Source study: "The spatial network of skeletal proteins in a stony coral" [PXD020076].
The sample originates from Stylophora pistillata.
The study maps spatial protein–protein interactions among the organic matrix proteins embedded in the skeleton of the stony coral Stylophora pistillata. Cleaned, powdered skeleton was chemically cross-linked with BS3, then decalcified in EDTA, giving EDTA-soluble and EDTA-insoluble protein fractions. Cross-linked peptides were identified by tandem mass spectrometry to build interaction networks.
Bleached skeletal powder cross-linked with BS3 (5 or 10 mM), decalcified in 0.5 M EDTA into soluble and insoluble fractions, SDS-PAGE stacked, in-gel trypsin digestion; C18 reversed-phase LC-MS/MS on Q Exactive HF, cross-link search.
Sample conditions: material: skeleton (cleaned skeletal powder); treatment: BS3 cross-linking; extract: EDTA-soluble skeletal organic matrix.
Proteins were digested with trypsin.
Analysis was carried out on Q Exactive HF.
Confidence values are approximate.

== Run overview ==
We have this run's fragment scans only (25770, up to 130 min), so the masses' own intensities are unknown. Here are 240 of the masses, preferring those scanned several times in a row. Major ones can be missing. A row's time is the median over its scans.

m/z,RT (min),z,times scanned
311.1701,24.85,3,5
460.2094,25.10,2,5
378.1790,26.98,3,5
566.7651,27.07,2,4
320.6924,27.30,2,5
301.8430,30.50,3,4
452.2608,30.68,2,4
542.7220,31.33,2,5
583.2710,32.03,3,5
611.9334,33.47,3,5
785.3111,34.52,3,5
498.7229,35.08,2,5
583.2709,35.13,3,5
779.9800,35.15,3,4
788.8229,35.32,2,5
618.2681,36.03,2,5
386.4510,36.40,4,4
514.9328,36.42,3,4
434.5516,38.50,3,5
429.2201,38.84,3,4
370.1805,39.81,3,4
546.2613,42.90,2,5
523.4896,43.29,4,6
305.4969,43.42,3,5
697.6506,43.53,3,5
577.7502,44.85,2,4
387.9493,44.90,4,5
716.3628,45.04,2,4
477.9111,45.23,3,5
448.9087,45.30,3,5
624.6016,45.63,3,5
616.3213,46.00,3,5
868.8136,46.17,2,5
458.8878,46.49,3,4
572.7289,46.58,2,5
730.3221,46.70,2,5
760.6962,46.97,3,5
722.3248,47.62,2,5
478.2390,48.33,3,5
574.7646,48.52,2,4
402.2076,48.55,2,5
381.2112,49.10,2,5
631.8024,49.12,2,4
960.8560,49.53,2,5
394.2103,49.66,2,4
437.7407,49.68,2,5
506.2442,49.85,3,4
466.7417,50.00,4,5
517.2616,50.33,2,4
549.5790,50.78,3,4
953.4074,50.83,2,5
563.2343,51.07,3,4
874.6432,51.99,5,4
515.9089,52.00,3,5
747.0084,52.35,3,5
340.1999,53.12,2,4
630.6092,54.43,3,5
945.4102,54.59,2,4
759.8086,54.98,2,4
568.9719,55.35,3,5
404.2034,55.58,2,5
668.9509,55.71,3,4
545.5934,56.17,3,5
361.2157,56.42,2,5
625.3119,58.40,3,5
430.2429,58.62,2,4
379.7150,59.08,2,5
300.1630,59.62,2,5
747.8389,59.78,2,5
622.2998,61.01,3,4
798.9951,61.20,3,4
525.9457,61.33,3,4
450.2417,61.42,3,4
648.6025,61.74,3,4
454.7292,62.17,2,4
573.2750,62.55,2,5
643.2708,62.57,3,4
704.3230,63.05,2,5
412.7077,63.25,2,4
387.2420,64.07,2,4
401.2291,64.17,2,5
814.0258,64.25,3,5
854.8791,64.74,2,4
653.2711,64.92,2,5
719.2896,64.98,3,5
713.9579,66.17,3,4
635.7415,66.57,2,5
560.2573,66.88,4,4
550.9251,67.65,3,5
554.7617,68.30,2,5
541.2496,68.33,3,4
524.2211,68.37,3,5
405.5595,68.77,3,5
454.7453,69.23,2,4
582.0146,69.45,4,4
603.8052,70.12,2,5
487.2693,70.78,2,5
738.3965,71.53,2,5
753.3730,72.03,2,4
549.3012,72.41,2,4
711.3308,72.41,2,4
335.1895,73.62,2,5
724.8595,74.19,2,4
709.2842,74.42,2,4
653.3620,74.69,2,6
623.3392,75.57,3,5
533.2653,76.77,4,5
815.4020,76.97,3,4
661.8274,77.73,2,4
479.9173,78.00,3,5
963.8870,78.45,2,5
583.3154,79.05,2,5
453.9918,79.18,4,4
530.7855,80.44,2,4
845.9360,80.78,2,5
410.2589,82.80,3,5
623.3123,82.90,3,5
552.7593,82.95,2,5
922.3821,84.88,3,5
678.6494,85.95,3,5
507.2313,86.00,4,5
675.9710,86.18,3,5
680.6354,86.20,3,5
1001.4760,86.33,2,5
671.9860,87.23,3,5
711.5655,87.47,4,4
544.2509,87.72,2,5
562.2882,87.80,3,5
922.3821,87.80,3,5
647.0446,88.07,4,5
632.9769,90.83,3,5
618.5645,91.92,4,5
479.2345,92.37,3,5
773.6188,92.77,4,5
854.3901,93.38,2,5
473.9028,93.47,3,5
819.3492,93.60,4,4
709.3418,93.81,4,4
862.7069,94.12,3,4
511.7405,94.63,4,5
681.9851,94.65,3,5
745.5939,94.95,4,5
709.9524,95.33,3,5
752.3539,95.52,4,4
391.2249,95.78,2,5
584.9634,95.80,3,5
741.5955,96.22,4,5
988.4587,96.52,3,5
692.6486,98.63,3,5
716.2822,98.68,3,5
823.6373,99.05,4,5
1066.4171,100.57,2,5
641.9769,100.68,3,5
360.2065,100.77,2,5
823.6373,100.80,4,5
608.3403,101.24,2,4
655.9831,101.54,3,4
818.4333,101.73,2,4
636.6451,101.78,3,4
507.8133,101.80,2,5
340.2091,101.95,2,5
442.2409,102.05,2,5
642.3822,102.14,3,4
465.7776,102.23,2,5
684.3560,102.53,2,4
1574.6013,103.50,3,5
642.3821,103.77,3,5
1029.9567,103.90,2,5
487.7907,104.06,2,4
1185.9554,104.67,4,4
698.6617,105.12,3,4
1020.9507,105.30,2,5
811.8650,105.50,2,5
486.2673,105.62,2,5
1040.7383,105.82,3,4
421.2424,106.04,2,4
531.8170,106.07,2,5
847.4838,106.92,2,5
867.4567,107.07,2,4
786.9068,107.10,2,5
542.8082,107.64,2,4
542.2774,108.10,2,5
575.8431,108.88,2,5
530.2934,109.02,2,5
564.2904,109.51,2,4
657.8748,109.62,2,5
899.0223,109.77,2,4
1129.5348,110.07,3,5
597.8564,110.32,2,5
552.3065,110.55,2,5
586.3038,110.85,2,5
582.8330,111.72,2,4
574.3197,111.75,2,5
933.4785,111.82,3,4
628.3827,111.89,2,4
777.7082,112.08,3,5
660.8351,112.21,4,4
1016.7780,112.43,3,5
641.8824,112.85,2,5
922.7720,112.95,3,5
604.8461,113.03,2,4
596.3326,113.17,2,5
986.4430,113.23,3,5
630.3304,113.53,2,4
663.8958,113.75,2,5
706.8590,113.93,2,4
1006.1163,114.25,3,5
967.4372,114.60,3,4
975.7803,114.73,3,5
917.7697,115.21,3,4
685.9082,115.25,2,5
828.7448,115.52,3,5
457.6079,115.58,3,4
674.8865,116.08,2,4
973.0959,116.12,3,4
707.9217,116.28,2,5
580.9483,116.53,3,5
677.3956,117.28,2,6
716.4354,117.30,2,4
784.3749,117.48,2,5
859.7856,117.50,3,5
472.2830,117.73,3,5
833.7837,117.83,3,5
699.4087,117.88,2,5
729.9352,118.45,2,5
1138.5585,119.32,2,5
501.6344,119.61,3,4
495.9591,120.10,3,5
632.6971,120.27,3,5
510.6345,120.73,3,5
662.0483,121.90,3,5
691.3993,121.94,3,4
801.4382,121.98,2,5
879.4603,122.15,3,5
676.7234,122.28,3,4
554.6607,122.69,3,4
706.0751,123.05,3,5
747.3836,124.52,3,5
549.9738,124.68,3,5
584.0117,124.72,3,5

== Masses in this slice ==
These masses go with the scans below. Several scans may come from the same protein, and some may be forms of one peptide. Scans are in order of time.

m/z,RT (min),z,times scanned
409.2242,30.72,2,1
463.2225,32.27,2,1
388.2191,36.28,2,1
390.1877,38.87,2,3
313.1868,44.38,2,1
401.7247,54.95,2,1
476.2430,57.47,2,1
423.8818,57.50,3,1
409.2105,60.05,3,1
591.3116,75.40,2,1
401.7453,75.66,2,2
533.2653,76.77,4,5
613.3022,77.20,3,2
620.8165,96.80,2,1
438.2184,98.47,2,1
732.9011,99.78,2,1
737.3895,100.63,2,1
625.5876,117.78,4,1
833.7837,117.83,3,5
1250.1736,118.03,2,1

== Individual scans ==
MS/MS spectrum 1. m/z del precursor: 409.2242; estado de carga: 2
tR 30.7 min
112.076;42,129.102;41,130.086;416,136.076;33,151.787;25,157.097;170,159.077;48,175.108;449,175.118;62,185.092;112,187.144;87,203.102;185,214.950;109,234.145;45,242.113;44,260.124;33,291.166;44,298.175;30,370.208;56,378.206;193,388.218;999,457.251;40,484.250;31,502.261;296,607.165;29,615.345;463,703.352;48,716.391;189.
What each peak is: y2+ at 234.145; y3+ at 291.166; y4+ at 388.218; y5+ at 502.261; y6+ at 615.345; y7+ at 716.391; b2+ at 203.102; y1-H2O+ at 129.102; y1-NH3+ at 130.086; y4-H2O+ at 370.208; y5-H2O+ at 484.250; b2-H2O+ at 185.092; b3-H2O+ at 298.175; a2+ at 175.108; internal PGS at 242.113
Matches:
#1 TTLNPGSK (almost certain)
Source protein: Signal peptide, CUB and EGF-like domain-containing protein 1 (Scube1, A0A2B4RTK8)

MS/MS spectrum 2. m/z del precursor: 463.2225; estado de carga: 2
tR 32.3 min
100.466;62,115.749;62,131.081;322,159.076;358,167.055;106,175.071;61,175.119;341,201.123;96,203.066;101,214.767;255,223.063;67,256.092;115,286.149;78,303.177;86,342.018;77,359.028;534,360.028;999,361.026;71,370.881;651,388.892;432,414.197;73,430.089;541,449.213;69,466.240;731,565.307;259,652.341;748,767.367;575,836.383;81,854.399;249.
What each peak is: y1+ at 175.119; y2+ at 303.177; y3+ at 466.240; y4+ at 565.307; y5+ at 652.341; y6+ at 767.367; y7+ at 854.399; b2+ at 159.076; y2-NH3+ at 286.149; y3-NH3+ at 449.213; y7-H2O+ at 836.383; b3-H2O+ at 256.092; a2+ at 131.081; internal SD-CO at 175.071; internal SD at 203.066
Matches:
#1 ASDSVYQR (almost certain)
Source protein: Zona pellucida sperm-binding protein 2 (ZP2, A0A2B4RGS2)

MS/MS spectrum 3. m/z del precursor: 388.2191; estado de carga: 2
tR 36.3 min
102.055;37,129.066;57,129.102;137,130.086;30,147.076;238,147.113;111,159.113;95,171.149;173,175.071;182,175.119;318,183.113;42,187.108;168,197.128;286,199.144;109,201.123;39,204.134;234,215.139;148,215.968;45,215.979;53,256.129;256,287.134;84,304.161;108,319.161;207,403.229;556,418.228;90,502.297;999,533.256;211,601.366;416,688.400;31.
What each peak is: y1+ at 175.119; y2+ at 304.161; y3+ at 403.229; y4+ at 502.297; y5+ at 601.366; y6+ at 688.400; b2+ at 175.071; y2-NH3+ at 287.134; b3-H2O+ at 256.129; a2+ at 147.076; internal SV-CO at 159.113; internal VV-CO at 171.149; internal SV at 187.108; internal VV at 199.144; immonium E at 102.055
Matches:
#1 SSVVVER (almost certain)
Source protein: Protein sidekick-2 (SDK2, A0A2B4SHJ2)

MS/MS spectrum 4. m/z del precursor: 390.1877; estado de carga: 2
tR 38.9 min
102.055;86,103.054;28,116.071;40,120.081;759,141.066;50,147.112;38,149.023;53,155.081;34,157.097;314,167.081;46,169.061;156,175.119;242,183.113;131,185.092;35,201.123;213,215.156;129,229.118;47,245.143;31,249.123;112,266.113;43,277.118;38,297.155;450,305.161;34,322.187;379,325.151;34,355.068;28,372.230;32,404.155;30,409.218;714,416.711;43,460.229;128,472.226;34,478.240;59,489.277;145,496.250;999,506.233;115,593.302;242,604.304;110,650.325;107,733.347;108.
What each peak is: y1+ at 175.119; y2+ at 322.187; y3+ at 409.218; y4+ at 496.250; y5+ at 593.302; y5++ at 297.155; y6+ at 650.325; y2-NH3+ at 305.161; y4-H2O+ at 478.240; b2-H2O+ at 169.061; b3-H2O+ at 266.113; a1+ at 102.055; internal GP at 155.081; internal PS-CO at 157.097; internal PS-H2O at 167.081; internal PS at 185.092; immonium F at 120.081
Matches:
#1 EGPSSFR (almost certain)
Source protein: Signal peptide, CUB and EGF-like domain-containing protein 1 (Scube1, A0A2B4RTK8)

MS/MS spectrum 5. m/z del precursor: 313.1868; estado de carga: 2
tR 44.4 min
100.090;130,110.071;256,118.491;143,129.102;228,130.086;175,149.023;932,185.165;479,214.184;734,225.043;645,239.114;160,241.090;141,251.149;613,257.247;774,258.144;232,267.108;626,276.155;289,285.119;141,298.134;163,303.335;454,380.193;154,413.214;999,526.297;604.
What each peak is: none
Matches: no reliable match

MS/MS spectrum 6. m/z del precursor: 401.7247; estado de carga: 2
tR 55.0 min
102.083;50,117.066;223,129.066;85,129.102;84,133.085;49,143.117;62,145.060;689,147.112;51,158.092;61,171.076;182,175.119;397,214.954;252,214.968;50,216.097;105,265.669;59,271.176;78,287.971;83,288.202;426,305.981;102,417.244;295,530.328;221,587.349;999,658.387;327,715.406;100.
What each peak is: y1+ at 175.119; y2+ at 288.202; y3+ at 417.244; y4+ at 530.328; y4++ at 265.669; y5+ at 587.349; y6+ at 658.387; y7+ at 715.406; b2+ at 145.060; b3+ at 216.097; y1-NH3+ at 158.092; y2-NH3+ at 271.176; a2+ at 117.066; internal GA at 129.066
Matches:
#1 SGAGLELR (almost certain)
Source protein: Stabilin-2 (STAB2, A0A2B4S9A7)

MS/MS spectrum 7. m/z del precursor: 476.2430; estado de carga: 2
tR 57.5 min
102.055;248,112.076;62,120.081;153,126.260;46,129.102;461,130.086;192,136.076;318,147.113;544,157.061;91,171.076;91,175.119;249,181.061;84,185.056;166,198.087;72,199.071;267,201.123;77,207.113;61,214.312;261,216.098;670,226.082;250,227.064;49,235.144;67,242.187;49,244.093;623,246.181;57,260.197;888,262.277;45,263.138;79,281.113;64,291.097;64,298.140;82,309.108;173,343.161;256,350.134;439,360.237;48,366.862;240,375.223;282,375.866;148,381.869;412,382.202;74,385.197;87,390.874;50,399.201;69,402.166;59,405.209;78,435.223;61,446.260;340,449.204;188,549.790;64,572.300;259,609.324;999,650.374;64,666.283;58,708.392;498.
What each peak is: y1+ at 147.113; y2+ at 260.197; y3+ at 375.223; y4+ at 446.260; y5+ at 609.324; y6+ at 708.392; b2+ at 244.093; b3+ at 343.161; y1-H2O+ at 129.102; y1-NH3+ at 130.086; y2-H2O+ at 242.187; b2-H2O+ at 226.082; b2-NH3+ at 227.064; a2+ at 216.098; internal VY-CO at 235.144; internal VY at 263.138; internal YAD at 350.134; internal VYAD at 449.204; immonium E at 102.055; immonium Y at 136.076
Matches:
#1 NEVYADLK (almost certain)
Source protein: Zona pellucida sperm-binding protein 2 (ZP2, A0A2B4RGS2)

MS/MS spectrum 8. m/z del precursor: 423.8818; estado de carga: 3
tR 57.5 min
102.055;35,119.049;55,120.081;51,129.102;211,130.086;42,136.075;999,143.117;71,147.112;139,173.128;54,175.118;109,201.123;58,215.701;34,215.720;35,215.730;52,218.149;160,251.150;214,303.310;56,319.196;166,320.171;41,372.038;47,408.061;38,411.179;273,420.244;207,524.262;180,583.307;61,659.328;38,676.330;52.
What each peak is: y1+ at 147.112; y2+ at 218.149; y3+ at 319.196; y4+ at 420.244; y5+ at 583.307; b2+ at 251.150; b3+ at 411.179; b4+ at 524.262; y1-H2O+ at 129.102; y1-NH3+ at 130.086; y2-NH3+ at 201.123; immonium Y at 136.075
Matches:
#1 LHC[Carbamidomethyl]LYYTTAK (almost certain)
Source protein: Zona pellucida sperm-binding protein 2 (ZP2, A0A2B4RGS2)

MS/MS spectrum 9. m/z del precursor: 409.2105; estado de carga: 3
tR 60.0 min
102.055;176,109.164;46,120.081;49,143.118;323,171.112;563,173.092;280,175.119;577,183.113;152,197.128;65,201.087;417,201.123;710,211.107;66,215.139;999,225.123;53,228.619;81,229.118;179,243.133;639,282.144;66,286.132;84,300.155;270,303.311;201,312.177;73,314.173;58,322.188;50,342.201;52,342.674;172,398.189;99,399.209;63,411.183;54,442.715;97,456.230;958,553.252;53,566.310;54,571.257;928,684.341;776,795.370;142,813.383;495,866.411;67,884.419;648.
What each peak is: y1+ at 175.119; y2+ at 312.177; y3+ at 399.209; y4+ at 456.230; y4++ at 228.619; y5+ at 571.257; y5++ at 286.132; y6+ at 684.341; y6++ at 342.674; y7+ at 813.383; y8+ at 884.419; y8++ at 442.715; b2+ at 243.133; b3+ at 342.201; y5-H2O+ at 553.252; y7-H2O+ at 795.370; y7-H2O++ at 398.189; y8-H2O+ at 866.411; b2-H2O+ at 225.123; a2+ at 215.139; internal VA-CO at 143.118; internal VA at 171.112; internal AE-CO at 173.092; internal AE at 201.087; internal EV-CO at 201.123; internal EV-H2O at 211.107; internal EV at 229.118; internal EVA-H2O at 282.144; internal EVA at 300.155; internal AEL at 314.173; immonium E at 102.055
Matches:
#1 IEVAELN[Deamidated]GSHR (almost certain)
Source protein: Low-density lipoprotein receptor-related protein 8 (LRP8, A0A2B4RUZ0)

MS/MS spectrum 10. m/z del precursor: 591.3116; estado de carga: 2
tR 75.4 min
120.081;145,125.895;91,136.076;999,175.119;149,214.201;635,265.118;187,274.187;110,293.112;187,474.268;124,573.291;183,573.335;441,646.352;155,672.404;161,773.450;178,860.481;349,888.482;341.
What each peak is: y1+ at 175.119; y2+ at 274.187; y4+ at 474.268; y5+ at 573.335; y6+ at 672.404; y7+ at 773.450; y8+ at 860.481; immonium Y at 136.076
Matches:
#1 ASYSTVVAEVR (almost certain)
Source protein: Laminin subunit alpha-1 (LanA, A0A2B4SHC7)

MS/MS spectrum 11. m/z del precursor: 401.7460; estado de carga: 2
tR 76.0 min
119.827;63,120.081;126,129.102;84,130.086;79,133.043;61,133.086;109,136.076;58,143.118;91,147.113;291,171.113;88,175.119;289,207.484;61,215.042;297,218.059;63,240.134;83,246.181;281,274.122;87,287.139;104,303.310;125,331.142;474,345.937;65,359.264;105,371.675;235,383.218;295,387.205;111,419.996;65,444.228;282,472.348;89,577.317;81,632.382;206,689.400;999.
What each peak is: y1+ at 147.113; y2+ at 246.181; y3+ at 359.264; y4+ at 472.348; y5+ at 632.382; y6+ at 689.400; b2+ at 171.113; b3+ at 331.142; b4+ at 444.228; y1-H2O+ at 129.102; y1-NH3+ at 130.086; a2+ at 143.118; internal GC[Carbamidomethyl] at 218.059; internal C[Carbamidomethyl]L at 274.122; internal C[Carbamidomethyl]LL at 387.205; immonium C(cam) at 133.043
Matches:
#1 LGC[Carbamidomethyl]LLVK (almost certain)
Source protein: Uncharacterized protein (AWC38_SpisGene21282, A0A2B4RA77)

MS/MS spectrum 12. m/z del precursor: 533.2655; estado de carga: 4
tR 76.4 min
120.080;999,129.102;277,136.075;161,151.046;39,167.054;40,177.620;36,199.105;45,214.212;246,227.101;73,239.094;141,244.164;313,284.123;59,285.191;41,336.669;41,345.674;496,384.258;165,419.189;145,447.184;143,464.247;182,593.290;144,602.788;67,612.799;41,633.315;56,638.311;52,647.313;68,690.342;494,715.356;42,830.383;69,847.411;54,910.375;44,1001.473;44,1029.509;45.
What each peak is: none
Matches: no confident match

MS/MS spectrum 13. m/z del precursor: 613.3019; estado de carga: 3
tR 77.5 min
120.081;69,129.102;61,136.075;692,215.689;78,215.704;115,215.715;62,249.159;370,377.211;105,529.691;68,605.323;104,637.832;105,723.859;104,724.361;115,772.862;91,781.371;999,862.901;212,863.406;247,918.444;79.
What each peak is: none
Matches: no confident match

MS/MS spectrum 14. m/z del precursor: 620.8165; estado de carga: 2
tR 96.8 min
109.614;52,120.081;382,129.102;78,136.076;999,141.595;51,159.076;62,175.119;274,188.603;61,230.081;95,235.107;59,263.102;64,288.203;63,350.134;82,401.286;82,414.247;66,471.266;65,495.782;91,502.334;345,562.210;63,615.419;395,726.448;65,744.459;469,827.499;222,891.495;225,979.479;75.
What each peak is: y1+ at 175.119; y2+ at 288.203; y3+ at 401.286; y4+ at 502.334; y5+ at 615.419; y6+ at 744.459; y7+ at 891.495; b3+ at 350.134; y6-H2O+ at 726.448; y7-CH4SO+ at 827.499; b5-CH4SO+ at 562.210; a2+ at 159.076; immonium Y at 136.076
Matches:
#1 ADYM[Oxidation]ELTLIR (almost certain)
Source protein: Zona pellucida sperm-binding protein 2 (ZP2, A0A2B4RGS2)

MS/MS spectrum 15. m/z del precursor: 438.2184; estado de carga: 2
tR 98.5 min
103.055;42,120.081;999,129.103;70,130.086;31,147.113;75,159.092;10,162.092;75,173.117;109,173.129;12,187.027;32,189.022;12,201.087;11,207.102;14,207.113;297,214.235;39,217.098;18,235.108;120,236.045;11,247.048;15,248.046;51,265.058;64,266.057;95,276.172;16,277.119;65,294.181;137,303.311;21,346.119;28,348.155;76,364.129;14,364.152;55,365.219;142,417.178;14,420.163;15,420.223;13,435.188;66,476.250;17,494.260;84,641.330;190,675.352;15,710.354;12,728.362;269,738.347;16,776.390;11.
What each peak is: y1+ at 147.113; y2+ at 294.181; y3+ at 365.219; y4+ at 494.260; y5+ at 641.330; y6+ at 728.362; b2+ at 235.108; y1-H2O+ at 129.103; y1-NH3+ at 130.086; y2-H2O+ at 276.172; y4-H2O+ at 476.250; y6-H2O+ at 710.354; b2-H2O+ at 217.098; a2+ at 207.113; internal EA at 201.087; internal FE at 277.119; internal FEA at 348.155; internal SFE at 364.152; internal SFEA at 435.188; immonium F at 120.081
Matches:
#1 FSFEAFK (almost certain)
Source protein: Zona pellucida sperm-binding protein 2 (ZP2, A0A2B4RGS2)

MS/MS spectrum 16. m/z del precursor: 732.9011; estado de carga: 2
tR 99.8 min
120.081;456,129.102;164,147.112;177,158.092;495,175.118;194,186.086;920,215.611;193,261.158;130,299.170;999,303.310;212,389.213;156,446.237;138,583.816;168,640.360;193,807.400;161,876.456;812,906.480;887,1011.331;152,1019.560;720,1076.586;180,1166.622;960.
What each peak is: y1+ at 147.112; y4+ at 389.213; y7+ at 807.400; y8+ at 906.480; y9+ at 1019.560; y10+ at 1166.622; y10++ at 583.816; y11++ at 640.360; b2+ at 186.086; b3+ at 299.170; b4+ at 446.237; b9+ at 1076.586; y1-H2O+ at 129.102; a2+ at 158.092; internal LF at 261.158; immonium F at 120.081
Matches:
#1 NALFIVFRDGQGK (almost certain)
Source protein: Signal peptide, CUB and EGF-like domain-containing protein 1 (Scube1, A0A2B4RTK8)

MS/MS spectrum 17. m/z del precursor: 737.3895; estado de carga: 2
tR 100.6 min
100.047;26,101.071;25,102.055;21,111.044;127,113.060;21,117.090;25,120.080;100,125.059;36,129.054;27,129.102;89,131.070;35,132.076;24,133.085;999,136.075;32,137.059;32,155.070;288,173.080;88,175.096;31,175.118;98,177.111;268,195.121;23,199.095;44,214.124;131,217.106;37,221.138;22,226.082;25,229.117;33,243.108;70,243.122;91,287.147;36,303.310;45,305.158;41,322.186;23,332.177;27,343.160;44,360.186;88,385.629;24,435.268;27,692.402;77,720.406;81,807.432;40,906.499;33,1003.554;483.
What each peak is: y1+ at 175.118; y2+ at 322.186; y3+ at 435.268; y6+ at 692.402; y7+ at 807.432; y8+ at 906.499; y9+ at 1003.554; b2+ at 229.117; b3+ at 343.160; y2-NH3+ at 305.158; immonium Q at 101.071; immonium F at 120.080
Matches:
#1 LDNQPVN[Deamidated]ASVLFR (almost certain)
Source protein: Stabilin-2 (STAB2, A0A2B4S9A7)

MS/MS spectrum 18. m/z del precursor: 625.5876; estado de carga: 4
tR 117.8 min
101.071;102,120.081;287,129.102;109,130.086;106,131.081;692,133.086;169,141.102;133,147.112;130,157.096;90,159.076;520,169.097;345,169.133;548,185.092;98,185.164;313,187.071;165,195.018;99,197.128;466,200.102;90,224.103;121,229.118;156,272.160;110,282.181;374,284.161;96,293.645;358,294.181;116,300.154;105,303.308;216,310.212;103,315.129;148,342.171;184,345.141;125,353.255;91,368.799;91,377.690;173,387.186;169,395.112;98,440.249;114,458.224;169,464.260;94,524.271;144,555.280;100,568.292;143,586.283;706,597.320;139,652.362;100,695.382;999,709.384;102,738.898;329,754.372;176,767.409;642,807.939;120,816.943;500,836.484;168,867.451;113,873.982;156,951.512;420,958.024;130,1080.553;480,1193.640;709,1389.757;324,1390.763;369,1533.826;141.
What each peak is: y1+ at 147.112; y2+ at 294.181; y4+ at 524.271; y5+ at 652.362; y7+ at 836.484; y8+ at 951.512; y9+ at 1080.553; y10+ at 1193.640; y10++ at 597.320; y12+ at 1389.757; y12++ at 695.382; y13++ at 738.898; y14+ at 1533.826; y14++ at 767.409; y15++ at 816.943; b2+ at 159.076; b3+ at 272.160; b4+ at 387.186; b5+ at 458.224; b6+ at 586.283; b8+ at 754.372; b9+ at 867.451; y1-H2O+ at 129.102; y1-NH3+ at 130.086; y15-H2O++ at 807.939; a2+ at 131.081; internal PA-CO at 141.102; internal VG at 157.096; internal PA at 169.097; internal PV-CO at 169.133; internal SP at 185.092; internal DA at 187.071; internal PV at 197.128; internal AQ at 200.102; internal ID at 229.118; internal PAL at 282.181; internal SPV at 284.161; internal AID at 300.154; internal PVL at 310.212; internal DAQ at 315.129; immonium Q at 101.071; immonium F at 120.081; y12+ 13C at 1390.763
Matches:
#1 SAIDAQPALVGSPVLEDALKETFK (more likely than not)

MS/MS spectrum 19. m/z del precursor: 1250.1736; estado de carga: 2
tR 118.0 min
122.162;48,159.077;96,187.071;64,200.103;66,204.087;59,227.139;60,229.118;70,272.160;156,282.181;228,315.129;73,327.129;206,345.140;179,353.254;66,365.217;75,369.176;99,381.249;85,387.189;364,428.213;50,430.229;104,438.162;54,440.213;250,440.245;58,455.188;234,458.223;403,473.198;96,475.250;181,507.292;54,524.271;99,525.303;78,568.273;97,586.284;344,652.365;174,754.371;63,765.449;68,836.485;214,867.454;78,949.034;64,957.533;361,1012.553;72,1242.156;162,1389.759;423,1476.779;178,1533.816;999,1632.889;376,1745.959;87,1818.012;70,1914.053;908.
What each peak is: y4+ at 524.271; y5+ at 652.365; y6+ at 765.449; y7+ at 836.485; y12+ at 1389.759; y13+ at 1476.779; y14+ at 1533.816; y15+ at 1632.889; y16+ at 1745.959; y18+ at 1914.053; y18++ at 957.533; b2+ at 159.077; b3+ at 272.160; b4+ at 387.189; b5+ at 458.223; b6+ at 586.284; b8+ at 754.371; b9+ at 867.454; y19-H2O++ at 1012.553; b4-H2O+ at 369.176; b5-H2O+ at 440.213; b6-H2O+ at 568.273; a5+ at 430.229; internal DA at 187.071; internal AQ at 200.103; internal ID at 229.118; internal PAL at 282.181; internal DAQ at 315.129; internal PALV at 381.249; internal IDAQ at 428.213; internal PALVGS at 525.303
Matches:
#1 SAIDAQPALVGSPVLEDALKETFK (more likely than not)

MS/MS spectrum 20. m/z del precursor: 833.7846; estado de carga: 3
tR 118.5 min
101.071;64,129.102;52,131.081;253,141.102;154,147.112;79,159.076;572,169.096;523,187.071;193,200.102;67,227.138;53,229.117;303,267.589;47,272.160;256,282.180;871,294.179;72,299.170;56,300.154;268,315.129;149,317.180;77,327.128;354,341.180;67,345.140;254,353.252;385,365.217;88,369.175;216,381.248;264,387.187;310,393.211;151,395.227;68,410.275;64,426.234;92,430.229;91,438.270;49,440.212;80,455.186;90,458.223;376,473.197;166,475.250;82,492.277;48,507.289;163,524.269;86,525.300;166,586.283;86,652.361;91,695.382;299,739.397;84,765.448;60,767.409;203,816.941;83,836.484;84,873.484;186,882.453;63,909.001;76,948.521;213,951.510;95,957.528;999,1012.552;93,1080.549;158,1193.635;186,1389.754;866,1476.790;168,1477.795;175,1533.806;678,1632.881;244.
What each peak is: y1+ at 147.112; y2+ at 294.179; y3+ at 395.227; y4+ at 524.269; y5+ at 652.361; y6+ at 765.448; y7+ at 836.484; y8+ at 951.510; y9+ at 1080.549; y10+ at 1193.635; y12+ at 1389.754; y12++ at 695.382; y13+ at 1476.790; y14+ at 1533.806; y14++ at 767.409; y15+ at 1632.881; y15++ at 816.941; y16++ at 873.484; y17++ at 909.001; y18++ at 957.528; b2+ at 159.076; b3+ at 272.160; b4+ at 387.187; b5+ at 458.223; b6+ at 586.283; y1-H2O+ at 129.102; y19-H2O++ at 1012.552; b4-H2O+ at 369.175; b5-H2O+ at 440.212; a2+ at 131.081; a5+ at 430.229; internal PA-CO at 141.102; internal PA at 169.096; internal DA at 187.071; internal AQ at 200.102; internal ID at 229.117; internal PAL at 282.180; internal AID at 300.154; internal DAQ at 315.129; internal VGSP at 341.180; internal PALV at 381.248; internal PALVG at 438.270; internal PALVGS at 525.300; immonium Q at 101.071; y13+ 13C at 1477.795
Matches:
#1 SAIDAQPALVGSPVLEDALKETFK (more likely than not)

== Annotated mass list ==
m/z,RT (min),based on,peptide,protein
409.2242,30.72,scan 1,TTLNPGSK,Scube1
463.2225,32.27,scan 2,ASDSVYQR,ZP2
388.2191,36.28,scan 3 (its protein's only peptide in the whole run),SSVVVER,SDK2 (rests on one peptide)
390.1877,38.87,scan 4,EGPSSFR,Scube1
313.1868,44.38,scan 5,unassigned,-
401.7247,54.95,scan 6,SGAGLELR,STAB2
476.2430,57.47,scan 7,NEVYADLK,ZP2
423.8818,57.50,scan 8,LHC[Carbamidomethyl]LYYTTAK,ZP2
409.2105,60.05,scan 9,IEVAELN[Deamidated]GSHR,LRP8
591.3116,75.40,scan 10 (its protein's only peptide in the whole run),ASYSTVVAEVR,LanA (rests on one peptide)
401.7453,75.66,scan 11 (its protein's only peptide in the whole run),LGC[Carbamidomethyl]LLVK,Uncharacterized protein (A0A2B4RA77) (rests on one peptide)
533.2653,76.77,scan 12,unassigned,-
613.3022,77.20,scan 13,unassigned,-
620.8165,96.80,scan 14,ADYM[Oxidation]ELTLIR,ZP2
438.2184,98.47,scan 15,FSFEAFK,ZP2
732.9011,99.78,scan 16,NALFIVFRDGQGK,Scube1
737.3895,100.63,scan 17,LDNQPVN[Deamidated]ASVLFR,STAB2
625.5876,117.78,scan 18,SAIDAQPALVGSPVLEDALKETFK (uncertain),-
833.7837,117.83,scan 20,SAIDAQPALVGSPVLEDALKETFK (uncertain),-
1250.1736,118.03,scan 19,SAIDAQPALVGSPVLEDALKETFK (uncertain),-

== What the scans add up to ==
- Scans 1, 4 and 16: 3 peptides of Signal peptide, CUB and EGF-like domain-containing protein 1 (Scube1, A0A2B4RTK8). These scans cover residues 122-141 and 575-582 of its 1257 residues.
- Scans 2, 7, 8, 14 and 15: 5 peptides of Zona pellucida sperm-binding protein 2 (ZP2, A0A2B4RGS2). These scans cover residues 41-50, 102-109, 124-133 and 238-252 of its 353 residues.
- Scans 6 and 17: 2 peptides of Stabilin-2 (STAB2, A0A2B4S9A7). These scans cover residues 309-321 and 1576-1583 of its 2216 residues.